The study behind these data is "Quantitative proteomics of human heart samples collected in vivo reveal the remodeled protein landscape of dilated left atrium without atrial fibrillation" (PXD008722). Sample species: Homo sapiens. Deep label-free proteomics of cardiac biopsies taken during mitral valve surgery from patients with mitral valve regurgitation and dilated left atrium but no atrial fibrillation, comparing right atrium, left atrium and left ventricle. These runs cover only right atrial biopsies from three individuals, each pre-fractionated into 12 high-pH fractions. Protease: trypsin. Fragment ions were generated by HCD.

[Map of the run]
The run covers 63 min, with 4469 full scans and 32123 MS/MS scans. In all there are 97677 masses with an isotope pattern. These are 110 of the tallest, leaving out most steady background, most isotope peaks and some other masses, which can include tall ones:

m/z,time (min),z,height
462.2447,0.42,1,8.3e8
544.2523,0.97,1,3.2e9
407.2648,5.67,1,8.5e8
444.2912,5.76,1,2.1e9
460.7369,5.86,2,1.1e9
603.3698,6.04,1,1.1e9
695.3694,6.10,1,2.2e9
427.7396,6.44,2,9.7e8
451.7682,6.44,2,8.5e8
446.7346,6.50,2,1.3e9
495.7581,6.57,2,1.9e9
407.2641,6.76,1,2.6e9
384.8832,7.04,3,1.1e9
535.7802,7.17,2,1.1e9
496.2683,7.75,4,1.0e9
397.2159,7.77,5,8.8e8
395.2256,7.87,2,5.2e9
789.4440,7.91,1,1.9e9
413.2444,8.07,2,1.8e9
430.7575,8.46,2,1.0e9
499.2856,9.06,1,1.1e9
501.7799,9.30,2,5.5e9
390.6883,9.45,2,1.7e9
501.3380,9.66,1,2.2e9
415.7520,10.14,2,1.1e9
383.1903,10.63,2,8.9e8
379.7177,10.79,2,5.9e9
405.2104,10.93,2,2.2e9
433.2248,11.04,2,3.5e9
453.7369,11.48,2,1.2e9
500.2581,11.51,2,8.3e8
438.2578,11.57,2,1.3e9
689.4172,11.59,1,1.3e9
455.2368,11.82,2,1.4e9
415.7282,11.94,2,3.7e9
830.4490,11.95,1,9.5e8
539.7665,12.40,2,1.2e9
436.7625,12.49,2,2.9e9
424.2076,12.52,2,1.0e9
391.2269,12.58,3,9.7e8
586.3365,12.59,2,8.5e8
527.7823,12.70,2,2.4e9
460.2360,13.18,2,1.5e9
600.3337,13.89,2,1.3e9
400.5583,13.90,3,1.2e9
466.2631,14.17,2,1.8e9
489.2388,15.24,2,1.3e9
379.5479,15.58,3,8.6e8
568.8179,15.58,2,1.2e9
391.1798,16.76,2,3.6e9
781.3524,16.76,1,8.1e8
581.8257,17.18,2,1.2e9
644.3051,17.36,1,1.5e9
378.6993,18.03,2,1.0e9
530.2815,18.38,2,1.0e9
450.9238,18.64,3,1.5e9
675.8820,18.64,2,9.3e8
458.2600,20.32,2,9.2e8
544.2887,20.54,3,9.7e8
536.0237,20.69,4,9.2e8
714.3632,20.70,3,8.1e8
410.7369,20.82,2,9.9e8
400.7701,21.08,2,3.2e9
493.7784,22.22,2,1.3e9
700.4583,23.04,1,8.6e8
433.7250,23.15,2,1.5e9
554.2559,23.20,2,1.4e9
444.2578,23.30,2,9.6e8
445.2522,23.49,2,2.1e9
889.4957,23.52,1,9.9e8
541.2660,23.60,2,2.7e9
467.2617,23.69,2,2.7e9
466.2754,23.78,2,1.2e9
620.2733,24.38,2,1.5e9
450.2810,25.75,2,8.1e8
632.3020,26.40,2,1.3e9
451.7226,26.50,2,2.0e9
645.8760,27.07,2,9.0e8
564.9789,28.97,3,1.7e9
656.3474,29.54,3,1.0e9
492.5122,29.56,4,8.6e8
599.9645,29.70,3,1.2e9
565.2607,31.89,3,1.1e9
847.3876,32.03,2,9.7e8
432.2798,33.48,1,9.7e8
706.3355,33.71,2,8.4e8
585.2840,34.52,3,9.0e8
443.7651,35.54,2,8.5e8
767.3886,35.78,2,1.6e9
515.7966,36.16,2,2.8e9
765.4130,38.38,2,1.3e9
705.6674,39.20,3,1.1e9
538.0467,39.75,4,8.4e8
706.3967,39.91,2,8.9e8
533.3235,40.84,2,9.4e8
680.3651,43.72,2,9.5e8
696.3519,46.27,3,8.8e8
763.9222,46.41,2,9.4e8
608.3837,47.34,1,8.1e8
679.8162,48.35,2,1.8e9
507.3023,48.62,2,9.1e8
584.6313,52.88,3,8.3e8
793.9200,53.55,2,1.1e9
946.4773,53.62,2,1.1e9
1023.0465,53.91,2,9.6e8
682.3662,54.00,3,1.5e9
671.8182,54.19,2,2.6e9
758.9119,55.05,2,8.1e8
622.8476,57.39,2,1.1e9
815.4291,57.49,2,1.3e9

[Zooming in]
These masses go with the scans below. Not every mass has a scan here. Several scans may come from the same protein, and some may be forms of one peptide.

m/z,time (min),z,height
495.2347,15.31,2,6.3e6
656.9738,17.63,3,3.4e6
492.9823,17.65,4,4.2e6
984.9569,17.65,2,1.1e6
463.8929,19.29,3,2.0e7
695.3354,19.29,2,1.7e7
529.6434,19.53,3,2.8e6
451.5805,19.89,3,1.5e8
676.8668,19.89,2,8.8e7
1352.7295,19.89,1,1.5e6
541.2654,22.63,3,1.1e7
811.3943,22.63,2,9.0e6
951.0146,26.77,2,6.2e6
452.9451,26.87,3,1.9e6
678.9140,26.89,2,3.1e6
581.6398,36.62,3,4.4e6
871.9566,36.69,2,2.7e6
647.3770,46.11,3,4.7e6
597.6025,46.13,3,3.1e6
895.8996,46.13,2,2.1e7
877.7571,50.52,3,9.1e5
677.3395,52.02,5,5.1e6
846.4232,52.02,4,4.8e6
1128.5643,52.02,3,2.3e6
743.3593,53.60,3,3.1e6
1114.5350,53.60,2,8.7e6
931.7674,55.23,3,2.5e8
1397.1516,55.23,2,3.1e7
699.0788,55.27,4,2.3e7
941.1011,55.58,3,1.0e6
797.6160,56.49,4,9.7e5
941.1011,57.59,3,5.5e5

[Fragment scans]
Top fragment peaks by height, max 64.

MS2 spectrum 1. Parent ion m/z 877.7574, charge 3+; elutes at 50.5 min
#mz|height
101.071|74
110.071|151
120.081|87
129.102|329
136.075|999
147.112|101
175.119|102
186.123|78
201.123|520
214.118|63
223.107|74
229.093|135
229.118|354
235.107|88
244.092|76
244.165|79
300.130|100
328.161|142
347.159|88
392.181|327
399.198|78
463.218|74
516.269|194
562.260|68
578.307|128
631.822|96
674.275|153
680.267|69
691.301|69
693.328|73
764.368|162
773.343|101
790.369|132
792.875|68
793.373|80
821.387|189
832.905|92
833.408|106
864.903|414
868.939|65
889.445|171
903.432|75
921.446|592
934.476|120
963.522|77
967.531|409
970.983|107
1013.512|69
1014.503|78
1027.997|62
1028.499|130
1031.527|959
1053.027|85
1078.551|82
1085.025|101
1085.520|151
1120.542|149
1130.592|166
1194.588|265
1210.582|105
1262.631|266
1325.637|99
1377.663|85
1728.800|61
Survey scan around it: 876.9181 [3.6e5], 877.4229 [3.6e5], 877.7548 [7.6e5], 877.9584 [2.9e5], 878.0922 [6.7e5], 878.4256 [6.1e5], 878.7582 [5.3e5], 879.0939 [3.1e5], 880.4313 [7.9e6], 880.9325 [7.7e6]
Assignments: 147.112 y1 +K; 578.307 y4 +RM[+15.9949]Q; 693.328 y5 +D; 764.368 y6 +A; 934.476 y8 +GI; 1031.527 y9 +P; 516.269 y9++; 1194.588 y10 +Y; 1325.637 y11 +M; 792.875 y14++ +GTT; 821.387 y15++ +G; 1728.800 y16 +S; 864.903 y16++; 921.446 y17++ +L; 970.983 y18++ +V; 1027.997 y19++ +N; 1085.025 y20++ +N; 1120.542 y21++ +A; 229.118 b2 +DL; 392.181 b3 +Y; 463.218 b4 +A; 691.301 b6 +NN; 790.369 b7 +V; 129.102 y1-H2O; 967.531 y9-CH4SO; 1013.512 y9-H2O; 1014.503 y9-NH3; 1130.592 y10-CH4SO; 832.905 y16-CH4SO++; 889.445 y17-CH4SO++; 1053.027 y20-CH4SO++; 674.275 b6-NH3; 773.343 b7-NH3; 201.123 a2; 186.123 int(NV-CO); 214.118 int(NV); 229.093 int(NN); 235.107 int(YA); 300.130 int(ANN); 328.161 int(NNV); 399.198 int(ANNV); 101.071 imm Q; 136.075 imm Y; 793.373 y14++ isotope; 833.408 y16-CH4SO++ isotope; 1028.499 y19++ isotope; 1085.520 y20++ isotope
Top hit: DLYANNVLSGGTTMYPGIADRM[+15.9949]QK - 0.99
From: Actin, alpha cardiac muscle 1 (ACTC1, P68032) (or a close relative)

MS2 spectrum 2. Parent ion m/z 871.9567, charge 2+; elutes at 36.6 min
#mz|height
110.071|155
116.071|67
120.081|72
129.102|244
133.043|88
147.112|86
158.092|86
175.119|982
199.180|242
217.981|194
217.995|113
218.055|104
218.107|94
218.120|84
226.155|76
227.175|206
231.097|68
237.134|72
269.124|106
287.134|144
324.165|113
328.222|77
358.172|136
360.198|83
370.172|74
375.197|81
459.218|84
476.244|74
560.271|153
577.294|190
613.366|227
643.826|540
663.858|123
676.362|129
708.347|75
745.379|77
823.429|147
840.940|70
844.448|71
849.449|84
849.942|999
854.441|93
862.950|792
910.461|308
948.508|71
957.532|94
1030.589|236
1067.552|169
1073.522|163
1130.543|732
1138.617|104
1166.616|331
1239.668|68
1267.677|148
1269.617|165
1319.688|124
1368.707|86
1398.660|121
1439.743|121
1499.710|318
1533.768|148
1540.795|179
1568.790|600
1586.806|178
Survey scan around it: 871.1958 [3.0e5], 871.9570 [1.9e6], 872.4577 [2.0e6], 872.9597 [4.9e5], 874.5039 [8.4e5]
Assignments: 175.119 y1 +R; 375.197 y3 +AE; 476.244 y4 +T; 577.294 y5 +T; 676.362 y6 +V; 823.429 y7 +F; 910.461 y8 +S; 1073.522 y9 +Y; 1130.543 y10 +G; 643.826 y11++ +R; 708.347 y12++ +E; 227.175 b2 +IL; 328.222 b3 +T; 613.366 b5 +ER; 1067.552 b9; 1166.616 b10 +V; 1368.707 b12 +TT; 1439.743 b13 +A; 1568.790 b14 +E; 158.092 y1-NH3; 287.134 y2-NH3; 358.172 y3-NH3; 459.218 y4-NH3; 560.271 y5-NH3; 1269.617 y11-NH3; 1398.660 y12-NH3; 1499.710 y13-NH3; 199.180 a2; 1138.617 a10; 1540.795 a14; 862.950 precursor-H2O++; 231.097 int(TE); 120.081 imm F
Top hit: ILTERGYSFVTTAER - 0.99
From: Actin, alpha cardiac muscle 1 (ACTC1, P68032) (or a close relative)

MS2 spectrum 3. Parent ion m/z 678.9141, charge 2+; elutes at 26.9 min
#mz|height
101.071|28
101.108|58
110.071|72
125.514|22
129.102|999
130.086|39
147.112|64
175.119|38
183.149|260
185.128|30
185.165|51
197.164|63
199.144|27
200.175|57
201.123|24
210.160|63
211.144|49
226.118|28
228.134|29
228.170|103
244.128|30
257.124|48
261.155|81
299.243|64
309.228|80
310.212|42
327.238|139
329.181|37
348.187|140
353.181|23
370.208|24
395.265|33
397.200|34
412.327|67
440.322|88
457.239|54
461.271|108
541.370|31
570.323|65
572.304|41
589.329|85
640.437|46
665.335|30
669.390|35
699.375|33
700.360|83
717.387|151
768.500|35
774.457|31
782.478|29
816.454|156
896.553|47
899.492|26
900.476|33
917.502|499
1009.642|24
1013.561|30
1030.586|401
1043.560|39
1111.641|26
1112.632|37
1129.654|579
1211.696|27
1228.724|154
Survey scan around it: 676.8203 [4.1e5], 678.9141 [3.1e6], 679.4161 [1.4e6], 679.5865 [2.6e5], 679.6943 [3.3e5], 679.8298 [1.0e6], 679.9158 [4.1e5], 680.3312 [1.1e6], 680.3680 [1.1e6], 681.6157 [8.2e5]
Assignments: 147.112 y1 +K; 261.155 y2 +N; 348.187 y3 +S; 461.271 y4 +L; 589.329 y5 +Q; 717.387 y6 +Q; 816.454 y7 +V; 917.502 y8 +T; 1030.586 y9 +I; 1129.654 y10 +V; 1228.724 y11 +V; 228.170 b2 +KV; 327.238 b3 +V; 440.322 b4 +I; 541.370 b5 +T; 640.437 b6 +V; 768.500 b7 +Q; 896.553 b8 +Q; 1009.642 b9 +L; 129.102 y1-H2O; 130.086 y1-NH3; 244.128 y2-NH3; 572.304 y5-NH3; 699.375 y6-H2O; 700.360 y6-NH3; 899.492 y8-H2O; 900.476 y8-NH3; 1013.561 y9-NH3; 1111.641 y10-H2O; 1112.632 y10-NH3; 1211.696 y11-NH3; 210.160 b2-H2O; 211.144 b2-NH3; 309.228 b3-H2O; 310.212 b3-NH3; 101.108 a1; 200.175 a2; 299.243 a3; 412.327 a4; 199.144 int(VV); 201.123 int(TV); 228.134 int(VQ); 257.124 int(QQ); 329.181 int(TVQ); 370.208 int(QQL); 457.239 int(TVQQ); 101.071 imm Q
Top hit: KVVITVQQLSNK - 0.99
From: Rab GTPase-activating protein 1-like (RABGAP1L, Q5R372)

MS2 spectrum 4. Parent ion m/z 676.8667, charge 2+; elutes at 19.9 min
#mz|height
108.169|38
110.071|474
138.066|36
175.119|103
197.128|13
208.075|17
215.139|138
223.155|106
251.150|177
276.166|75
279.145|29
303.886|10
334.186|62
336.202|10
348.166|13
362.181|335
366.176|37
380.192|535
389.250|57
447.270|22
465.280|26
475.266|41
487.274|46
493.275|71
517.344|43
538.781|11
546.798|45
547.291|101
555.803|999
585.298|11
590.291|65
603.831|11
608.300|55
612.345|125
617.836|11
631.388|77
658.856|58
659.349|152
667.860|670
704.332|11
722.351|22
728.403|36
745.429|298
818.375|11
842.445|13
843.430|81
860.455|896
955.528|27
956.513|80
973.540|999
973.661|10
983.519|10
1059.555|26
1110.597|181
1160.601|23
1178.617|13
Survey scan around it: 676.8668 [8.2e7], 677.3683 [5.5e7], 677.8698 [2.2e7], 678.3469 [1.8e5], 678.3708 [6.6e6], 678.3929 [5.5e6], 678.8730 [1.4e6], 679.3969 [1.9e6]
Assignments: 175.119 y1 +R; 276.166 y2 +T; 389.250 y3 +L; 517.344 y4 +K; 631.388 y5 +N; 745.429 y6 +N; 860.455 y7 +D; 973.540 y8 +L; 487.274 y8++; 1110.597 y9 +H; 555.803 y9++; 612.345 y10++ +L; 380.192 b3 +ELH; 493.275 b4 +L; 608.300 b5 +D; 722.351 b6 +N; 1178.617 b10; 728.403 y6-NH3; 842.445 y7-H2O; 843.430 y7-NH3; 955.528 y8-H2O; 956.513 y8-NH3; 546.798 y9-H2O++; 547.291 y9-NH3++; 603.831 y10-NH3++; 362.181 b3-H2O; 475.266 b4-H2O; 590.291 b5-H2O; 704.332 b6-H2O; 818.375 b7-H2O; 1059.555 b9-H2O; 1160.601 b10-H2O; 215.139 a2; 465.280 a4; 667.860 precursor-H2O++; 223.155 int(LH-CO); 251.150 int(LH); 366.176 int(HLD); 110.071 imm H
Top hit: ELHLDNNKLTR - 0.99
From: Decorin (DCN, P07585)

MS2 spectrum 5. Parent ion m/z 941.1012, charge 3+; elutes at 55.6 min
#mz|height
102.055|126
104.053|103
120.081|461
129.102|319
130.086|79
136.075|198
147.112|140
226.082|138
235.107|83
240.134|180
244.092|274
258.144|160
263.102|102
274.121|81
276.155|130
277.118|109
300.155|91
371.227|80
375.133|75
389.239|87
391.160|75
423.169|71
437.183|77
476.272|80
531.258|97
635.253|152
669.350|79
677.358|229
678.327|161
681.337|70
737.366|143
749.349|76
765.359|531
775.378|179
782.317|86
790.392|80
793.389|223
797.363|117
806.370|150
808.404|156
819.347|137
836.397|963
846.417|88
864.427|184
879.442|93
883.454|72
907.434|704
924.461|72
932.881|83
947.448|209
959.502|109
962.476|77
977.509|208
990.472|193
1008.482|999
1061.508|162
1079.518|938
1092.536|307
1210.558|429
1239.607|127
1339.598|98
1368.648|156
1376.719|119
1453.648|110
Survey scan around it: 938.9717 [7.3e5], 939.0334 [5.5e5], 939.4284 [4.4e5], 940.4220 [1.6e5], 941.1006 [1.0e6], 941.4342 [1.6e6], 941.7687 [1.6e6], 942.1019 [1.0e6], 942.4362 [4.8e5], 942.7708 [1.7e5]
Assignments: 147.112 y1 +K; 276.155 y2 +E; 389.239 y3 +L; 476.272 y4 +S; 678.327 y6 +SS[+27.9949]; 765.359 y7 +S; 836.397 y8 +A; 907.434 y9 +A; 1008.482 y10 +T; 1079.518 y11 +A; 1210.558 y12 +M; 1339.598 y13 +E; 1453.648 y14 +N; 258.144 b2 +EK; 371.227 b3 +L; 531.258 b4 +C[+57.0215]; 793.389 b6 +YV; 864.427 b7 +A; 977.509 b8 +L; 1092.536 b9 +D; 1239.607 b10 +F; 1368.648 b11 +E; 806.370 b13++ +NE; 129.102 y1-H2O; 130.086 y1-NH3; 990.472 y10-H2O; 1061.508 y11-H2O; 240.134 b2-H2O; 775.378 b6-H2O; 846.417 b7-H2O; 959.502 b8-H2O; 797.363 b13-H2O++; 102.055 a1; 226.082 int(EN-H2O); 235.107 int(DF-CO); 244.092 int(EN); 263.102 int(DF); 274.121 int(LC[+57.0215]); 277.118 int(FE); 300.155 int(ALD); 375.133 int(NEM); 391.160 int(FEN); 423.169 int(C[+57.0215]YV); 437.183 int(LC[+57.0215]Y); 104.053 imm M; 120.081 imm F; 136.075 imm Y
Top hit: EKLC[+57.0215]YVALDFENEMATAASSS[+27.9949]SLEK - 0.45; or EKLC[+57.0215]YVALDFENEMATAASS[+27.9949]SSLEK - 0.40
From: Actin, alpha cardiac muscle 1 (ACTC1, P68032) (or a close relative)

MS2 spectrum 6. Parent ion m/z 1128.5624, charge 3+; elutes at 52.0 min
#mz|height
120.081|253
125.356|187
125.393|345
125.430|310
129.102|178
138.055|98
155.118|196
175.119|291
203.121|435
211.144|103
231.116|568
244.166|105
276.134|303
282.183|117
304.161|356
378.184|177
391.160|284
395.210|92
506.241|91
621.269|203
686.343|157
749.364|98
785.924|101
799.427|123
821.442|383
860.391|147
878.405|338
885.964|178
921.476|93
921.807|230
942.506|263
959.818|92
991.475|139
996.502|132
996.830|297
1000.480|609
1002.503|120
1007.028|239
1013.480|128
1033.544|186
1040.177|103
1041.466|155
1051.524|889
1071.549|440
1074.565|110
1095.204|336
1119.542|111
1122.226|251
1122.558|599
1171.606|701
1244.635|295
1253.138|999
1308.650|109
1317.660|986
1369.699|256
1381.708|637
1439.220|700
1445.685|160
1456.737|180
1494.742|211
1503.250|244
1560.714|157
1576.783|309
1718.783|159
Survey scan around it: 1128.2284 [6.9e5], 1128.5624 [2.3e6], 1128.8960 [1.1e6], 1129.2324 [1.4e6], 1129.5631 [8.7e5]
Assignments: 175.119 y1 +R; 304.161 y2 +E; 686.343 y6; 799.427 y7 +L; 1033.544 y9 +PH; 1244.635 y11 +PN; 785.924 y14++ +GRI; 821.442 y15++ +A; 885.964 y16++ +E; 942.506 y17++ +I; 1007.028 y18++ +E; 1071.549 y19++ +E; 1171.606 y21++ +SI; 1253.138 y22++ +Y; 1317.660 y23++ +E; 1381.708 y24++ +K; 1439.220 y25++ +D; 1503.250 y26++ +Q; 1002.503 y26+++; 1576.783 y27++ +F; 1051.524 y27+++; 1095.204 y28+++ +M; 231.116 b2 +VM; 378.184 b3 +F; 506.241 b4 +Q; 621.269 b5 +D; 749.364 b6 +K; 878.405 b7 +E; 1041.466 b8 +Y; 1013.480 b17++; 1308.650 y23-H2O++; 1494.742 y26-NH3++; 860.391 b7-H2O; 203.121 a2; 1122.226 precursor-H2O+++; 1122.558 precursor-NH3+++; 211.144 int(IP); 276.134 int(FQ); 391.160 int(FQD); 120.081 imm F
Top hit: VMFQDKEYSIEEIEAGRIPNPHLGPVEER picked at isotope +1 - 0.99
From: Dysferlin (DYSF, O75923)

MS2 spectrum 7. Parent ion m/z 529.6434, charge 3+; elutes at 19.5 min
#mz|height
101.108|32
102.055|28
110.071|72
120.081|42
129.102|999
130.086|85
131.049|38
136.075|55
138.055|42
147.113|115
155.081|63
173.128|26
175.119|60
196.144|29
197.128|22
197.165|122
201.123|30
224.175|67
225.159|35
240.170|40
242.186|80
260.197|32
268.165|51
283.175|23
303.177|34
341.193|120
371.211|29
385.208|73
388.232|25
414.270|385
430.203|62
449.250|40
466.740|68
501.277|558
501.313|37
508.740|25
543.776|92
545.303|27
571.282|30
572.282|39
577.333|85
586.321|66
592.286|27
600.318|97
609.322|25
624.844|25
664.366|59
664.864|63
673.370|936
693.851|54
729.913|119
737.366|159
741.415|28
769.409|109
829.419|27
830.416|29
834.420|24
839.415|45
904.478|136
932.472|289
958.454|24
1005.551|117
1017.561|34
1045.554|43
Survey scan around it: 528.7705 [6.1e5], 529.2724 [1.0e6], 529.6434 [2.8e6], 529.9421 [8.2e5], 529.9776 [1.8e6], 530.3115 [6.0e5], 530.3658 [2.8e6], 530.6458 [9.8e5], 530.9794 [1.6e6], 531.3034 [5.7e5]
Assignments: 147.113 y1 +K; 260.197 y2 +I; 414.270 y4 +PG; 577.333 y5 +Y; 1005.551 y9; 624.844 y11++ +SR; 673.370 y12++ +P; 449.250 y12+++; 729.913 y13++ +L; 242.186 b2 +KL; 664.366 b12++; 129.102 y1-H2O; 130.086 y1-NH3; 664.864 y12-NH3++; 224.175 b2-H2O; 225.159 b2-NH3; 283.175 b5-NH3++; 101.108 a1; 268.165 int(PGI); 341.193 int(PSR); 592.286 int(PPPHY); 110.071 imm H; 136.075 imm Y
Top hit: KLPSRPPPHYPGIK - 0.99
From: Dysferlin (DYSF, O75923)

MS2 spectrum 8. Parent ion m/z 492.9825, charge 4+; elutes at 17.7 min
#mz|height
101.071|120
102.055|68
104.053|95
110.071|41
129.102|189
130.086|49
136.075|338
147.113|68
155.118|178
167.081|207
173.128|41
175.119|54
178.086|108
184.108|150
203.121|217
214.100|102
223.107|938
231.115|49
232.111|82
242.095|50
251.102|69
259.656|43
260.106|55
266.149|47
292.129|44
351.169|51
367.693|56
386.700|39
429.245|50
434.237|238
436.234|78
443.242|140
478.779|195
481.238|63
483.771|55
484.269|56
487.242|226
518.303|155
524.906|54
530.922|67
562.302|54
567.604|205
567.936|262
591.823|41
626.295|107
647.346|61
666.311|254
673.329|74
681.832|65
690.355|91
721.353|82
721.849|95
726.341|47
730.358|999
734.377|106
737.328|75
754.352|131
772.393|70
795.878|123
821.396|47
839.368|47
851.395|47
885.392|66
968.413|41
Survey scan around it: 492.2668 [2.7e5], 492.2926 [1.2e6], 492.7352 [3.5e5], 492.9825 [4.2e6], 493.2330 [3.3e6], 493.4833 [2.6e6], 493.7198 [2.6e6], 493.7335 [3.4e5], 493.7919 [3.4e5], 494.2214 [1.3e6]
Assignments: 147.113 y1 +K; 518.303 y4 +SQR; 259.656 y4++; 647.346 y5 +E; 734.377 y6 +S; 367.693 y6++; 681.832 y11++; 730.358 y12++ +P; 487.242 y12+++; 795.878 y13++ +M; 530.922 y13+++; 251.102 b2 +SY; 129.102 y1-H2O; 130.086 y1-NH3; 721.353 y12-H2O++; 721.849 y12-NH3++; 851.395 y14-NH3++; 223.107 a2; 351.169 a3; 232.111 int(QM-CO); 260.106 int(QM); 292.129 int(YQ); 484.269 int(MPVR); 726.341 int(PVRDEE); 101.071 imm Q; 102.055 imm E; 104.053 imm M; 136.075 imm Y
Top hit: SYQMPVRDEESESQRK - 0.99
From: Protein phosphatase 1 regulatory subunit 12C (PPP1R12C, Q9BZL4)

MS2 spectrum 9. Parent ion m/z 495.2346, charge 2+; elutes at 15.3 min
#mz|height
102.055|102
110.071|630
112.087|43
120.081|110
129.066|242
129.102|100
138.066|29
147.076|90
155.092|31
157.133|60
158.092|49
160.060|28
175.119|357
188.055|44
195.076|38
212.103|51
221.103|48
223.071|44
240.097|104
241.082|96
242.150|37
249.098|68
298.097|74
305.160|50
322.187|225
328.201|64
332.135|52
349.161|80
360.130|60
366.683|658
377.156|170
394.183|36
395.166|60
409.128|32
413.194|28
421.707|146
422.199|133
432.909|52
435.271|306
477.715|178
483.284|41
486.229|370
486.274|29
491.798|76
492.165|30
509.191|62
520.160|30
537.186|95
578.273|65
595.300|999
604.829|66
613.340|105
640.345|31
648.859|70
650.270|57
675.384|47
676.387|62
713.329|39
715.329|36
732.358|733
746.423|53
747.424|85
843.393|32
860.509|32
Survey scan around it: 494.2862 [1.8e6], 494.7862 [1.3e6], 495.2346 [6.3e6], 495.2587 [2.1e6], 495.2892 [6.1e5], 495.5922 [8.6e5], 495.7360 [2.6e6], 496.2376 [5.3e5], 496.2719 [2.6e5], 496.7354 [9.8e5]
Assignments: 175.119 y1 +R; 322.187 y2 +F; 435.271 y3 +L; 595.300 y4 +C[+57.0215]; 732.358 y5 +H; 366.683 y5++; 395.166 b3 +EQH; 158.092 y1-NH3; 305.160 y2-NH3; 578.273 y4-NH3; 715.329 y5-NH3; 843.393 y6-NH3; 422.199 y6-NH3++; 240.097 b2-H2O; 241.082 b2-NH3; 377.156 b3-H2O; 537.186 b4-H2O; 650.270 b5-H2O; 102.055 a1; 486.229 precursor-H2O++; 298.097 int(HC[+57.0215]); 110.071 imm H; 112.087 imm R-NH3; 120.081 imm F
Top hit: EQHC[+57.0215]LFR - 0.99
From: Kinesin-like protein KIF1C (KIF1C, O43896)

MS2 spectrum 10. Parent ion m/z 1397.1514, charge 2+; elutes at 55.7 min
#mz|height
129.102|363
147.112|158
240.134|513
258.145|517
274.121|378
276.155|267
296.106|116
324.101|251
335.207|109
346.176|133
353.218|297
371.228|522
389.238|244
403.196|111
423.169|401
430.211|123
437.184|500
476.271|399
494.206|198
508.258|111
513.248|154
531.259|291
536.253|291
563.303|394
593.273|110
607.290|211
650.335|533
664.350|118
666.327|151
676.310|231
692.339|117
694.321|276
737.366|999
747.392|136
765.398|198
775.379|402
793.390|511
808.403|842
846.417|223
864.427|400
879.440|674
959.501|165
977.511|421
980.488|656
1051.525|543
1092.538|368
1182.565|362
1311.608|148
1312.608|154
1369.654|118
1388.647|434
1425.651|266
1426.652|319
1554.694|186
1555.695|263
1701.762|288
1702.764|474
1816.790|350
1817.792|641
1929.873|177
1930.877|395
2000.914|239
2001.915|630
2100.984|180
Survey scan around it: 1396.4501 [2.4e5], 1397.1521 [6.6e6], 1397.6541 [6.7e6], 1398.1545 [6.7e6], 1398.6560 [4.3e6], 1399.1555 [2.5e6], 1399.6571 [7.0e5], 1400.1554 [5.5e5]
Assignments: 147.112 y1 +K; 276.155 y2 +E; 389.238 y3 +L; 476.271 y4 +S; 563.303 y5 +S; 650.335 y6 +S; 737.366 y7 +S; 808.403 y8 +A; 879.440 y9 +A; 980.488 y10 +T; 1051.525 y11 +A; 1182.565 y12 +M; 1311.608 y13 +E; 1425.651 y14 +N; 1554.694 y15 +E; 1701.762 y16 +F; 1816.790 y17 +D; 1929.873 y18 +L; 2000.914 y19 +A; 258.145 b2 +EK; 371.228 b3 +L; 531.259 b4 +C[+57.0215]; 694.321 b5 +Y; 793.390 b6 +V; 864.427 b7 +A; 977.511 b8 +L; 1092.538 b9 +D; 129.102 y1-H2O; 240.134 b2-H2O; 353.218 b3-H2O; 513.248 b4-H2O; 676.310 b5-H2O; 775.379 b6-H2O; 846.417 b7-H2O; 959.501 b8-H2O; 666.327 a5; 765.398 a6; 1388.647 precursor-NH3++; 274.121 int(LC[+57.0215]); 296.106 int(C[+57.0215]Y-CO); 324.101 int(C[+57.0215]Y); 423.169 int(C[+57.0215]YV); 437.184 int(LC[+57.0215]Y); 494.206 int(C[+57.0215]YVA); 536.253 int(LC[+57.0215]YV); 1312.608 y13 isotope; 1426.652 y14 isotope; 1555.695 y15 isotope; 1702.764 y16 isotope; 1817.792 y17 isotope; 1930.877 y18 isotope
Top hit: EKLC[+57.0215]YVALDFENEMATAASSSSLEK - 0.99
From: Actin, alpha cardiac muscle 1 (ACTC1, P68032) (or a close relative)

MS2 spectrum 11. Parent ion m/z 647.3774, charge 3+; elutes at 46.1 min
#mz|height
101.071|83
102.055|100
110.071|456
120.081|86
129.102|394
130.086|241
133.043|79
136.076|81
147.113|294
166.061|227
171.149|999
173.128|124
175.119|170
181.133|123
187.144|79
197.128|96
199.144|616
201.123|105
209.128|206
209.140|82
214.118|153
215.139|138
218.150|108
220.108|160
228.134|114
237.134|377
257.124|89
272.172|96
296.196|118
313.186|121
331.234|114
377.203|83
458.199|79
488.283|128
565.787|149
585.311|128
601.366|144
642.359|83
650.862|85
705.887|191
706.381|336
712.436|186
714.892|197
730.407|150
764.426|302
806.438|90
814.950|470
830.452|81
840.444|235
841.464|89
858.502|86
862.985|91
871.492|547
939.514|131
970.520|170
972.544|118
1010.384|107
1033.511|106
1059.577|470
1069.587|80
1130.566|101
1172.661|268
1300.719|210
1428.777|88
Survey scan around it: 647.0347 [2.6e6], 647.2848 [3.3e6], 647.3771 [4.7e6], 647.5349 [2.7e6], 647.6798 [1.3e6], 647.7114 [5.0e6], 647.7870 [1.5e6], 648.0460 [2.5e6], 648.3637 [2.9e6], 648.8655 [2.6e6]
Assignments: 175.119 y1 +R; 209.128 y3++ +IE; 488.283 y4 +A; 601.366 y5 +L; 730.407 y6 +E; 858.502 y7 +K; 972.544 y8 +N; 1059.577 y9 +S; 1172.661 y10 +L; 1300.719 y11 +Q; 650.862 y11++; 1428.777 y12 +Q; 714.892 y12++; 764.426 y13++ +V; 814.950 y14++ +T; 871.492 y15++ +I; 199.144 b2 +VV; 705.887 y12-H2O++; 706.381 y12-NH3++; 806.438 y14-NH3++; 862.985 y15-NH3++; 181.133 b2-H2O; 171.149 a2; 173.128 int(TV-CO); 187.144 int(IT-CO); 197.128 int(IT-H2O); 201.123 int(TV); 215.139 int(IT); 228.134 int(VQ); 257.124 int(QQ); 101.071 imm Q; 102.055 imm E
Top hit: VVITVQQLSNKELAIER - 0.99
From: Rab GTPase-activating protein 1-like (RABGAP1L, Q5R372)

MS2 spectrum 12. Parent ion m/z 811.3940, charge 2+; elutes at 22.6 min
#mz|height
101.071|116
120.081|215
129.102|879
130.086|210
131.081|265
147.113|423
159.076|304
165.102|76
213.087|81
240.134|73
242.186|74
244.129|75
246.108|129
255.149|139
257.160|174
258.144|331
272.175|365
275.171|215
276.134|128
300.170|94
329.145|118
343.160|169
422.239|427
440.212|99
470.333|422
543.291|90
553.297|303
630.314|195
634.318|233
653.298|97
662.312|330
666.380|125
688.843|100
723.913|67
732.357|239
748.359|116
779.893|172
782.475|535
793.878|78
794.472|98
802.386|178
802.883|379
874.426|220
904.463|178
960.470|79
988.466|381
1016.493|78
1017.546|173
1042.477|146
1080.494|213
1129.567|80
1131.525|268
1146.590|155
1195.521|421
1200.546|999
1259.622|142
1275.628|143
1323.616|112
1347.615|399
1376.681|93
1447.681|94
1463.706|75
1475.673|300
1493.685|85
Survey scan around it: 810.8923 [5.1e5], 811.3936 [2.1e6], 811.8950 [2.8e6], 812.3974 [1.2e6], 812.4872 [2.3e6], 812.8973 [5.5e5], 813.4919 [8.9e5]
Assignments: 147.113 y1 +K; 275.171 y2 +Q; 422.239 y3 +F; 634.318 y5 +PD; 748.359 y6 +N; 904.463 y7 +R; 1017.546 y8 +L; 1146.590 y9 +E; 1275.628 y10 +E; 1376.681 y11 +T; 688.843 y11++; 1463.706 y12 +S; 732.357 y12++; 159.076 b2 +SA; 246.108 b3 +S; 874.426 b8; 988.466 b9 +N; 1200.546 b11 +PD; 1347.615 b12 +F; 1475.673 b13 +Q; 129.102 y1-H2O; 130.086 y1-NH3; 257.160 y2-H2O; 258.144 y2-NH3; 1129.567 y9-NH3; 329.145 b4-H2O; 131.081 a2; 960.470 a9; 1447.681 a13; 802.386 precursor-H2O++; 802.883 precursor-NH3++; 213.087 int(PD); 276.134 int(FQ); 101.071 imm Q; 120.081 imm F
Top hit: SASTEELRNPDFQK - 0.99
From: KN motif and ankyrin repeat domain-containing protein 1 (KANK1, Q14678)

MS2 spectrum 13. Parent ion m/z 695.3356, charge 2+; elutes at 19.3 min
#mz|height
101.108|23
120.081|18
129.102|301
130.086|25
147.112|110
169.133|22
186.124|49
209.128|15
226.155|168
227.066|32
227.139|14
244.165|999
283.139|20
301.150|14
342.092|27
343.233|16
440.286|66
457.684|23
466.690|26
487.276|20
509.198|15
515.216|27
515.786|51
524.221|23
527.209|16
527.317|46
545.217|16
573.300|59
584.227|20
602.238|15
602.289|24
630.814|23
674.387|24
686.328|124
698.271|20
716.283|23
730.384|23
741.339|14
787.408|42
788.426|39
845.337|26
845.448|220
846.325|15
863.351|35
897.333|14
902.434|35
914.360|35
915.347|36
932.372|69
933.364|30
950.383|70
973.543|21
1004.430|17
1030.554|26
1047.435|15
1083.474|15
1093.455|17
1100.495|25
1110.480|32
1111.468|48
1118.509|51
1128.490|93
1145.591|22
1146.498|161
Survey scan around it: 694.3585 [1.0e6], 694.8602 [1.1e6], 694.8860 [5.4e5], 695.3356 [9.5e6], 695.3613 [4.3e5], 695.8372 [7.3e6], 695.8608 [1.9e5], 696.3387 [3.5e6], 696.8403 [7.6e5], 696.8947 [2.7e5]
Assignments: 147.112 y1 +K; 244.165 y2 +P; 343.233 y3 +V; 440.286 y4 +P; 527.317 y5 +S; 674.387 y6 +F; 788.426 y7 +N; 845.448 y8 +G; 973.543 y9 +K; 487.276 y9++; 515.786 y10++ +G; 1145.591 y11 +D; 573.300 y11++; 630.814 y12++ +D; 545.217 b5; 602.238 b6 +G; 716.283 b7 +N; 863.351 b8 +F; 950.383 b9 +S; 1047.435 b10 +P; 524.221 b10++; 1146.498 b11 +V; 129.102 y1-H2O; 130.086 y1-NH3; 226.155 y2-H2O; 227.139 y2-NH3; 227.066 b2-H2O; 342.092 b3-H2O; 527.209 b5-H2O; 584.227 b6-H2O; 698.271 b7-H2O; 845.337 b8-H2O; 846.325 b8-NH3; 932.372 b9-H2O; 933.364 b9-NH3; 466.690 b9-H2O++; 515.216 b10-H2O++; 1128.490 b11-H2O; 1118.509 a11; 686.328 precursor-H2O++; 186.124 int(GK); 301.150 int(DGK); 101.108 imm K; 120.081 imm F
Top hit: EDDGKGNFSPVPK - 0.99
From: Rab GTPase-activating protein 1-like (RABGAP1L, Q5R372)

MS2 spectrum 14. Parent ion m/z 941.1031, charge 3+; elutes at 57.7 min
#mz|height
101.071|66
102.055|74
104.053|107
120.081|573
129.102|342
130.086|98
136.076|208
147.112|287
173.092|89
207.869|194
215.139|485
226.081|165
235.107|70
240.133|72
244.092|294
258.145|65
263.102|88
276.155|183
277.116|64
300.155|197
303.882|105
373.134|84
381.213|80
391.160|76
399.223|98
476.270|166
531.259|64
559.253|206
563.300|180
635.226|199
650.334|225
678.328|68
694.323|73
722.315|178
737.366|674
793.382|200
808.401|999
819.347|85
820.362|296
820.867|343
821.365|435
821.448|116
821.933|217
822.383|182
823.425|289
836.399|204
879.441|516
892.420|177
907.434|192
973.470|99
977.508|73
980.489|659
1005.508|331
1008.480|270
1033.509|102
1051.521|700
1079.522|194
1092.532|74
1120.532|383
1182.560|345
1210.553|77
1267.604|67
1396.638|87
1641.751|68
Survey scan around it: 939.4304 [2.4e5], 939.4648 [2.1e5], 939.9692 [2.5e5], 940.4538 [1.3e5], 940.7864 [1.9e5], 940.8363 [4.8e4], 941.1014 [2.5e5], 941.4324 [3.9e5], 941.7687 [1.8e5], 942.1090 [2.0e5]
Assignments: none
Top hit: no reliable match

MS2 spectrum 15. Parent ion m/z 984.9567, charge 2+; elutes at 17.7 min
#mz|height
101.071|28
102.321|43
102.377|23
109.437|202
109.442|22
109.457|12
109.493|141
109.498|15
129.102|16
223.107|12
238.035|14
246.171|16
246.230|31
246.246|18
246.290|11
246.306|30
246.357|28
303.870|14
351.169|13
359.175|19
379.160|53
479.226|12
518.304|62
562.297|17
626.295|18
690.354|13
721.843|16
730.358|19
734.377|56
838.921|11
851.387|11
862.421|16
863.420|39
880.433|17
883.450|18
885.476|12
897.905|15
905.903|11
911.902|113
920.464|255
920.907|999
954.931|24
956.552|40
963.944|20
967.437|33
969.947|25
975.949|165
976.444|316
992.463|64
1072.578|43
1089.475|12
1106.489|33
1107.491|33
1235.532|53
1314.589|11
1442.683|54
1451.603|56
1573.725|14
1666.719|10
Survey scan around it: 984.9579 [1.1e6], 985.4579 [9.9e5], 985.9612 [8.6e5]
Same neutral mass as scan 8, at another charge and at about the same time. The peaks in common include that scan's y4, y6 and y12++.
Assignments: 518.304 y4; 734.377 y6 +SE; 863.420 y7 +E; 992.463 y8 +E; 1107.491 y9 +D; 730.358 y12++ +PVR; 379.160 b3 +SYQ; 862.421 b7; 1106.489 b9 +DE; 1235.532 b10 +E; 1451.603 b12 +SE; 911.902 b15++ +SQR; 129.102 y1-H2O; 1442.683 y12-NH3; 721.843 y12-NH3++; 1573.725 y13-NH3; 851.387 y14-NH3++; 223.107 a2; 351.169 a3; 975.949 precursor-H2O++; 976.444 precursor-NH3++; 101.071 imm Q
Top hit: SYQMPVRDEESESQRK - 0.99
From: Protein phosphatase 1 regulatory subunit 12C (PPP1R12C, Q9BZL4)

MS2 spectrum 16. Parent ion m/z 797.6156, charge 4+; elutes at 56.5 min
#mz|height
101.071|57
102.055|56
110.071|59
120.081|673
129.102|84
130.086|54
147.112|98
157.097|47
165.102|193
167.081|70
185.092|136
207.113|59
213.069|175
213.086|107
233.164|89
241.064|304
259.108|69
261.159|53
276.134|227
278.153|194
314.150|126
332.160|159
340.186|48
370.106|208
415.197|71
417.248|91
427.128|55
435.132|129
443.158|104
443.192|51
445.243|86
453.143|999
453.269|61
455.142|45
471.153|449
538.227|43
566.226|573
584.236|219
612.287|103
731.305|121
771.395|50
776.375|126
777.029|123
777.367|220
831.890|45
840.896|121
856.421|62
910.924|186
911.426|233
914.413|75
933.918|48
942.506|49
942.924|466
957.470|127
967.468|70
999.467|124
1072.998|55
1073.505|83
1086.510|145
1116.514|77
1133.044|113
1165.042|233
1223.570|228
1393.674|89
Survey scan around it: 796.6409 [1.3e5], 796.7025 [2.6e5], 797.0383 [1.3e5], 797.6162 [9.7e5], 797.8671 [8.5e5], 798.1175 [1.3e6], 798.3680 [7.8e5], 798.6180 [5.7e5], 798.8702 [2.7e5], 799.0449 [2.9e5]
Assignments: 147.112 y1 +K; 278.153 y2 +M; 856.421 y7; 957.470 y8 +T; 1086.510 y9 +E; 1223.570 y10 +H; 612.287 y10++; 1393.674 y12 +GI; 776.375 y14++ +SA; 840.896 y15++ +E; 914.413 y16++ +M[+15.9949]; 942.924 y17++ +G; 999.467 y18++ +I; 1072.998 y19++ +F; 1116.514 y20++ +S; 1165.042 y21++ +P; 777.029 y21+++; 241.064 b2 +C[+39.9949]P; 370.106 b3 +E; 471.153 b4 +T; 584.236 b5 +L; 731.305 b6 +F; 129.102 y1-H2O; 130.086 y1-NH3; 831.890 y15-H2O++; 910.924 y17-CH4SO++; 933.918 y17-H2O++; 967.468 y18-CH4SO++; 1133.044 y21-CH4SO++; 453.143 b4-H2O; 566.226 b5-H2O; 213.069 a2; 443.158 a4; 157.097 int(PS-CO); 167.081 int(PS-H2O); 185.092 int(PS); 233.164 int(LF-CO); 261.159 int(LF); 276.134 int(FQ); 314.150 int(PSF-H2O); 332.160 int(PSF); 445.243 int(PSFI); 101.071 imm Q; 102.055 imm E; 110.071 imm H; 120.081 imm F; 777.367 y21+++ isotope; 911.426 y17-CH4SO++ isotope; 1073.505 y19++ isotope
Top hit: C[+39.9949]PETLFQPSFIGM[+15.9949]ESAGIHETTYNSIMK - 0.75
From: Actin, alpha cardiac muscle 1 (ACTC1, P68032) (or a close relative), if the peptide is right

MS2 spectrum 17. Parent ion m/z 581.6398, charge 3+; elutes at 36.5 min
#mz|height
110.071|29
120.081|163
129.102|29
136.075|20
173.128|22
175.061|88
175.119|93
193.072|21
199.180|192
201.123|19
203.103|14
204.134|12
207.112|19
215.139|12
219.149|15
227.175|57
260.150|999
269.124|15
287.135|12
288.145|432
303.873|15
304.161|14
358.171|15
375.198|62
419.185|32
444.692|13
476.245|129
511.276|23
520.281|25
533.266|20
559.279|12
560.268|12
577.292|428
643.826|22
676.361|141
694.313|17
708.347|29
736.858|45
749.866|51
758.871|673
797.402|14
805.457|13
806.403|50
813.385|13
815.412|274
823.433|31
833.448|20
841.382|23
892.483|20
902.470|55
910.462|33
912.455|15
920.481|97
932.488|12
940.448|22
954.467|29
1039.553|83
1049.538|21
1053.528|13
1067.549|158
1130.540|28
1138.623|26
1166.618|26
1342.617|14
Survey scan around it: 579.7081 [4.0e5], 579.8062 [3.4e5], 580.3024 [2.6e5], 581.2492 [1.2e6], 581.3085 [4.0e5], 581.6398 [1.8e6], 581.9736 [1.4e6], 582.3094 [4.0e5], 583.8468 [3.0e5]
The same neutral mass as scan 2, at another charge and at about the same time. Recurring here: scan 2's y4, y5, y6, y7, y8, y10, y11++ and y12++.
Assignments: 175.119 y1 +R; 304.161 y2 +E; 375.198 y3 +A; 476.245 y4 +T; 577.292 y5 +T; 676.361 y6 +V; 823.433 y7 +F; 910.462 y8 +S; 1130.540 y10 +GY; 643.826 y11++ +R; 708.347 y12++ +E; 758.871 y13++ +T; 815.412 y14++ +L; 227.175 b2 +IL; 833.448 b7; 920.481 b8 +S; 1067.549 b9 +F; 1166.618 b10 +V; 287.135 y2-NH3; 358.171 y3-NH3; 559.279 y5-H2O; 560.268 y5-NH3; 806.403 y7-NH3; 749.866 y13-H2O++; 902.470 b8-H2O; 1049.538 b9-H2O; 199.180 a2; 805.457 a7; 892.483 a8; 1039.553 a9; 1138.623 a10; 173.128 int(VT-CO); 201.123 int(VT); 203.103 int(TT); 215.139 int(LT); 120.081 imm F; 136.075 imm Y
Top hit: ILTERGYSFVTTAER - 0.99
From: Actin, alpha cardiac muscle 1 (ACTC1, P68032) (or a close relative)

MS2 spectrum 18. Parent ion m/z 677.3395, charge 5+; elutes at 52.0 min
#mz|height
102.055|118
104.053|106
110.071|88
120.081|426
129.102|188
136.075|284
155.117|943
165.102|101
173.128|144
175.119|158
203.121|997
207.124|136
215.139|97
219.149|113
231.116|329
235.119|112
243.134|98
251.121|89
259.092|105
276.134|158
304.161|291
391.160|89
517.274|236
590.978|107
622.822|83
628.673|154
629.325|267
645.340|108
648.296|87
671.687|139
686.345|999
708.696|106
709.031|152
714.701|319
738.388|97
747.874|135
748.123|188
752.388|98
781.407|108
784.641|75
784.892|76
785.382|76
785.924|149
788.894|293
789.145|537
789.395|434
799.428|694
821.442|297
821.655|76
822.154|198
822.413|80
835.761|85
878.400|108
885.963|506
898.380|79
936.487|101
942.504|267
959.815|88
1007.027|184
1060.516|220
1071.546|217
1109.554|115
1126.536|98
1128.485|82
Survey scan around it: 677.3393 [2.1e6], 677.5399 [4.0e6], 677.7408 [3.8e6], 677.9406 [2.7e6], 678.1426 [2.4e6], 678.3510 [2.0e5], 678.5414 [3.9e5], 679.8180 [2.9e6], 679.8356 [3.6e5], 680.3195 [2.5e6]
Assignments: 175.119 y1 +R; 304.161 y2 +E; 629.325 y5 +PVE; 686.345 y6 +G; 799.428 y7 +L; 936.487 y8 +H; 517.274 y9++ +P; 622.822 y11++ +PN; 785.924 y14++ +GRI; 821.442 y15++ +A; 885.963 y16++ +E; 590.978 y16+++; 942.504 y17++ +I; 628.673 y17+++; 1007.027 y18++ +E; 671.687 y18+++; 1071.546 y19++ +E; 714.701 y19+++; 781.407 y21+++ +SI; 835.761 y22+++ +Y; 959.815 y25+++ +DKE; 231.116 b2 +VM; 878.400 b7; 203.121 a2; 207.124 int(PH-CO); 215.139 int(IE-CO); 235.119 int(PH); 243.134 int(IE); 259.092 int(EE); 276.134 int(FQ); 391.160 int(FQD); 102.055 imm E; 104.053 imm M; 110.071 imm H; 120.081 imm F; 136.075 imm Y
Top hit: VMFQDKEYSIEEIEAGRIPNPHLGPVEER - 0.99
From: Dysferlin (DYSF, O75923)

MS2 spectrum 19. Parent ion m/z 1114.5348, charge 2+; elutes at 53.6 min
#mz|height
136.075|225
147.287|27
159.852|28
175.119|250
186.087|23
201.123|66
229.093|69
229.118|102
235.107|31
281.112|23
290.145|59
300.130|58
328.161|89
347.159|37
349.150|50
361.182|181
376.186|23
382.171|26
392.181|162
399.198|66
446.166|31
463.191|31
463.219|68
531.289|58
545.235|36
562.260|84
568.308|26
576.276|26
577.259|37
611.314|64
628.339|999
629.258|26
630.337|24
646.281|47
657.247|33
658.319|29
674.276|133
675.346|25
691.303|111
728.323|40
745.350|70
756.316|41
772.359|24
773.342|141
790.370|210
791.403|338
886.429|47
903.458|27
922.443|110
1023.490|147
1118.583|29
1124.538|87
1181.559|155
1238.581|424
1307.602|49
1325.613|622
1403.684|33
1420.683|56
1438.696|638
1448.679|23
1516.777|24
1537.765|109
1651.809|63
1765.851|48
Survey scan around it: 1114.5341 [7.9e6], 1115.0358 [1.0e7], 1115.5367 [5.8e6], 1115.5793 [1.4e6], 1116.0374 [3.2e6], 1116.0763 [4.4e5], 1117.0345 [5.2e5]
Against scan 1, the neutral mass is about 403.20 Da lighter. Shared peaks include scan 1's b2, b3, b4, b6 and b7. Moved by the same mass: scan 1's y6 to 361.182 (y3 here), y8 to 531.289 (y5 here), y9 to 628.339 (y6 here), y10 to 791.403 (y7 here), y11 to 922.443 (y8 here).
Assignments: 175.119 y1 +R; 290.145 y2 +D; 361.182 y3 +A; 531.289 y5 +GI; 628.339 y6 +P; 791.403 y7 +Y; 922.443 y8 +M; 1023.490 y9 +T; 1124.538 y10 +T; 1181.559 y11 +G; 1238.581 y12 +G; 1325.613 y13 +S; 1438.696 y14 +L; 1537.765 y15 +V; 1651.809 y16 +N; 1765.851 y17 +N; 229.118 b2 +DL; 392.181 b3 +Y; 463.219 b4 +A; 577.259 b5 +N; 691.303 b6 +N; 790.370 b7 +V; 903.458 b8 +L; 611.314 y6-NH3; 1307.602 y13-H2O; 1420.683 y14-H2O; 674.276 b6-NH3; 772.359 b7-H2O; 773.342 b7-NH3; 886.429 b8-NH3; 201.123 a2; 186.087 int(AN); 229.093 int(NN); 235.107 int(YA); 300.130 int(ANN); 328.161 int(NNV); 349.150 int(YAN); 399.198 int(ANNV); 463.191 int(YANN); 136.075 imm Y
Top hit: DLYANNVLSGGTTMYPGIADR - 0.99
From: Actin, alpha cardiac muscle 1 (ACTC1, P68032) (or a close relative)

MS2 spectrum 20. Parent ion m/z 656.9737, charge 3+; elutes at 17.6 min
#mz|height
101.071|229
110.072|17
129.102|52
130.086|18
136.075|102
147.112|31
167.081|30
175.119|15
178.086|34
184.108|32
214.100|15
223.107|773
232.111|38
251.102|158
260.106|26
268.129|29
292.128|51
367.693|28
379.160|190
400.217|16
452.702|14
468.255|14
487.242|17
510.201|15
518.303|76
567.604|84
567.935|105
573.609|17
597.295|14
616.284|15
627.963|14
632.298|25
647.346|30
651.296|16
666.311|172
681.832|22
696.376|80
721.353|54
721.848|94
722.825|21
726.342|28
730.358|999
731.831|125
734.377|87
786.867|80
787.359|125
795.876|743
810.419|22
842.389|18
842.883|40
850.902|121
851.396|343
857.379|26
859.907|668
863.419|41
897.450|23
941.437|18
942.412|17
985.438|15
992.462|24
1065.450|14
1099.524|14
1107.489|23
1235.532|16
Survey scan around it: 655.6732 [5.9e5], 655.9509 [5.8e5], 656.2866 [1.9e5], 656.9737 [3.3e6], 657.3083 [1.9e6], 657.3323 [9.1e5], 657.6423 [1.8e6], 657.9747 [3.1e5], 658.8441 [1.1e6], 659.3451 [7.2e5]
The same neutral mass as scan 15, at another charge and at about the same time. The peaks in common include that scan's b3, b10, y4, y6, y7, y8, y9 and y12++.
Assignments: 147.112 y1 +K; 518.303 y4 +SQR; 647.346 y5 +E; 734.377 y6 +S; 367.693 y6++; 863.419 y7 +E; 992.462 y8 +E; 1107.489 y9 +D; 632.298 y10++ +R; 681.832 y11++ +V; 730.358 y12++ +P; 795.876 y13++ +M; 859.907 y14++ +Q; 573.609 y14+++; 941.437 y15++ +Y; 627.963 y15+++; 251.102 b2 +SY; 379.160 b3 +Q; 510.201 b4 +M; 1235.532 b10; 129.102 y1-H2O; 130.086 y1-NH3; 721.353 y12-H2O++; 721.848 y12-NH3++; 786.867 y13-H2O++; 787.359 y13-NH3++; 850.902 y14-H2O++; 851.396 y14-NH3++; 223.107 a2; 651.296 precursor-NH3+++; 232.111 int(QM-CO); 260.106 int(QM); 292.128 int(YQ); 468.255 int(PVRD); 597.295 int(PVRDE); 726.342 int(PVRDEE); 101.071 imm Q; 136.075 imm Y
Top hit: SYQMPVRDEESESQRK - 0.99
From: Protein phosphatase 1 regulatory subunit 12C (PPP1R12C, Q9BZL4)

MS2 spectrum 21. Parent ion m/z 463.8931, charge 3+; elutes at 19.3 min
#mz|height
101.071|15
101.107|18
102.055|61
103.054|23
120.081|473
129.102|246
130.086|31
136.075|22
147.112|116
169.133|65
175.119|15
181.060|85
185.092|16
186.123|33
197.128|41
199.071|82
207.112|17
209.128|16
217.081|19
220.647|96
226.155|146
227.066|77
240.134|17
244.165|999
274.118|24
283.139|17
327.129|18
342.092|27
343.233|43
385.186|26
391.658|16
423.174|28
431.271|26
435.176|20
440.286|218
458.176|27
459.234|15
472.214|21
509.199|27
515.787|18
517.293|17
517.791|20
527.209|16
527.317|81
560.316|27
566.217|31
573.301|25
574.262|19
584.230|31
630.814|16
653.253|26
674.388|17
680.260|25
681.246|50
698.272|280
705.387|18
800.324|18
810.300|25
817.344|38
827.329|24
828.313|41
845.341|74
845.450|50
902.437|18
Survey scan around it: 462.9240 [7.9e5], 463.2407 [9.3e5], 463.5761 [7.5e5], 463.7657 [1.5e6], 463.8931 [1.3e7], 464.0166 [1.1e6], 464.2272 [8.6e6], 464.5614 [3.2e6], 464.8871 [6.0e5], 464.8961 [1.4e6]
Same neutral mass as scan 13, at another charge and at about the same time. Recurring here: that scan's y3, y4, y5, y6, y8, y10++, y11++ and y12++.
Assignments: 147.112 y1 +K; 244.165 y2 +P; 343.233 y3 +V; 440.286 y4 +P; 220.647 y4++; 527.317 y5 +S; 674.388 y6 +F; 845.450 y8 +GN; 515.787 y10++ +GK; 573.301 y11++ +D; 630.814 y12++ +D; 129.102 y1-H2O; 130.086 y1-NH3; 226.155 y2-H2O; 227.066 b2-H2O; 342.092 b3-H2O; 527.209 b5-H2O; 584.230 b6-H2O; 698.272 b7-H2O; 845.341 b8-H2O; 423.174 b8-H2O++; 102.055 a1; 217.081 a2; 169.133 int(PV-CO); 185.092 int(SP); 186.123 int(GK); 197.128 int(PV); 101.107 imm K; 120.081 imm F
Top hit: EDDGKGNFSPVPK - 0.99
From: Rab GTPase-activating protein 1-like (RABGAP1L, Q5R372)

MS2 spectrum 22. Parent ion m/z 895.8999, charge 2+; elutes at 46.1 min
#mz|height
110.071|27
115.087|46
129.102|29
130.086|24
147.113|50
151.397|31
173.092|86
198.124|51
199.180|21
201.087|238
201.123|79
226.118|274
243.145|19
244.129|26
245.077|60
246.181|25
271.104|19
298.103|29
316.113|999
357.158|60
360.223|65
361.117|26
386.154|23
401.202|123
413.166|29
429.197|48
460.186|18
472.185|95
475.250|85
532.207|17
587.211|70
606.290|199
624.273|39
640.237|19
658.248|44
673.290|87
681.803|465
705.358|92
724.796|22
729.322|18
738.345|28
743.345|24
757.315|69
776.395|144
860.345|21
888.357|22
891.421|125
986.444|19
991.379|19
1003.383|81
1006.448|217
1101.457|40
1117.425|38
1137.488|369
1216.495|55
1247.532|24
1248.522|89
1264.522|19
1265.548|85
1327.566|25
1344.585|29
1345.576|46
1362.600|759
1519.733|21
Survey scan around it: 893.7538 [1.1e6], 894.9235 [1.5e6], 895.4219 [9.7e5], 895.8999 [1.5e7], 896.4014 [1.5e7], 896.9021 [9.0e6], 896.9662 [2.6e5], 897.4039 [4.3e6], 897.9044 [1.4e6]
Assignments: 147.113 y1 +K; 246.181 y2 +V; 360.223 y3 +N; 475.250 y4 +D; 606.290 y5 +M; 705.358 y6 +V; 776.395 y7 +A; 891.421 y8 +D; 1006.448 y9 +D; 1137.488 y10 +M; 1265.548 y11 +Q; 1362.600 y12 +P; 681.803 y12++; 738.345 y13++ +L; 201.087 b2 +AE; 316.113 b3 +D; 429.197 b4 +L; 129.102 y1-H2O; 130.086 y1-NH3; 1247.532 y11-H2O; 1248.522 y11-NH3; 624.273 y11-H2O++; 1344.585 y12-H2O; 1345.576 y12-NH3; 673.290 y12-NH3++; 298.103 b3-H2O; 173.092 a2; 401.202 a4; 198.124 int(PQ-CO); 226.118 int(PQ); 245.077 int(ED); 357.158 int(PQM); 361.117 int(MDN); 460.186 int(VMDN); 472.185 int(PQMD); 587.211 int(PQMDD); 658.248 int(PQMDDA)
Top hit: AEDLPQMDDAVMDNVK - 0.99
From: Dysferlin (DYSF, O75923)

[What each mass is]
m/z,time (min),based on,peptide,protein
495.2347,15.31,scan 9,EQHC[+57.0215]LFR,KIF1C
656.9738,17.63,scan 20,SYQMPVRDEESESQRK,PPP1R12C
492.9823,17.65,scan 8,SYQMPVRDEESESQRK,PPP1R12C
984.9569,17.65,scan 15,SYQMPVRDEESESQRK,PPP1R12C
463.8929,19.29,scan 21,EDDGKGNFSPVPK,RABGAP1L
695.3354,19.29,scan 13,EDDGKGNFSPVPK,RABGAP1L
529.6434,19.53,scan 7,KLPSRPPPHYPGIK,DYSF
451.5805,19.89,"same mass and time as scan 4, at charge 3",ELHLDNNKLTR,DCN
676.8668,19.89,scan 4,ELHLDNNKLTR,DCN
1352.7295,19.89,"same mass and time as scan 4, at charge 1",ELHLDNNKLTR,DCN
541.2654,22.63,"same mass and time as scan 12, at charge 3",SASTEELRNPDFQK,KANK1
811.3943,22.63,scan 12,SASTEELRNPDFQK,KANK1
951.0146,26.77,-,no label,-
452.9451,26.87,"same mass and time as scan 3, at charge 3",KVVITVQQLSNK,RABGAP1L
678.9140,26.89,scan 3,KVVITVQQLSNK,RABGAP1L
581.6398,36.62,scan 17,ILTERGYSFVTTAER,ACTC1 (or a close relative)
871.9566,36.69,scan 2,ILTERGYSFVTTAER,ACTC1 (or a close relative)
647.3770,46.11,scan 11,VVITVQQLSNKELAIER,RABGAP1L
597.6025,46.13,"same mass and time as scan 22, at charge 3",AEDLPQMDDAVMDNVK,DYSF
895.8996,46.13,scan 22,AEDLPQMDDAVMDNVK,DYSF
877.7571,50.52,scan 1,DLYANNVLSGGTTMYPGIADRM[+15.9949]QK,ACTC1 (or a close relative)
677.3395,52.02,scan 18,VMFQDKEYSIEEIEAGRIPNPHLGPVEER,DYSF
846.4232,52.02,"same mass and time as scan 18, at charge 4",VMFQDKEYSIEEIEAGRIPNPHLGPVEER,DYSF
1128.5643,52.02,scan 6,VMFQDKEYSIEEIEAGRIPNPHLGPVEER picked at isotope +1,DYSF
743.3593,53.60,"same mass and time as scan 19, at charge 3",DLYANNVLSGGTTMYPGIADR,ACTC1 (or a close relative)
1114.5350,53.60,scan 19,DLYANNVLSGGTTMYPGIADR,ACTC1 (or a close relative)
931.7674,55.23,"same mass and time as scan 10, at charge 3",EKLC[+57.0215]YVALDFENEMATAASSSSLEK,ACTC1 (or a close relative)
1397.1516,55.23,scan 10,EKLC[+57.0215]YVALDFENEMATAASSSSLEK,ACTC1 (or a close relative)
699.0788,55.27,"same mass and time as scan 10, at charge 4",EKLC[+57.0215]YVALDFENEMATAASSSSLEK,ACTC1 (or a close relative)
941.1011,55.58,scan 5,EKLC[+57.0215]YVALDFENEMATAASSS[+27.9949]SLEK (site uncertain),ACTC1 (or a close relative)
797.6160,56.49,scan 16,C[+39.9949]PETLFQPSFIGM[+15.9949]ESAGIHETTYNSIMK (uncertain),"ACTC1 (or a close relative), if the peptide is right"
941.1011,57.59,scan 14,no label,-

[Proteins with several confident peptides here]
- Scans 1, 2, 5, 10, 17 and 19: 4 peptides of Actin, alpha cardiac muscle 1 (ACTC1, P68032). These scans cover residues 194-208, 216-240 and 294-317 of its 377 residues. Each could also come from a close relative. Scan 16 may belong here too.
- Scans 3, 11, 13 and 21: 3 peptides of Rab GTPase-activating protein 1-like (RABGAP1L, Q5R372). These scans cover residues 284-296 and 312-329 of its 815 residues.
- Scans 6, 7, 18 and 22: 3 peptides of Dysferlin (DYSF, O75923). These scans cover residues 188-201, 388-403 and 1721-1749 of its 2080 residues.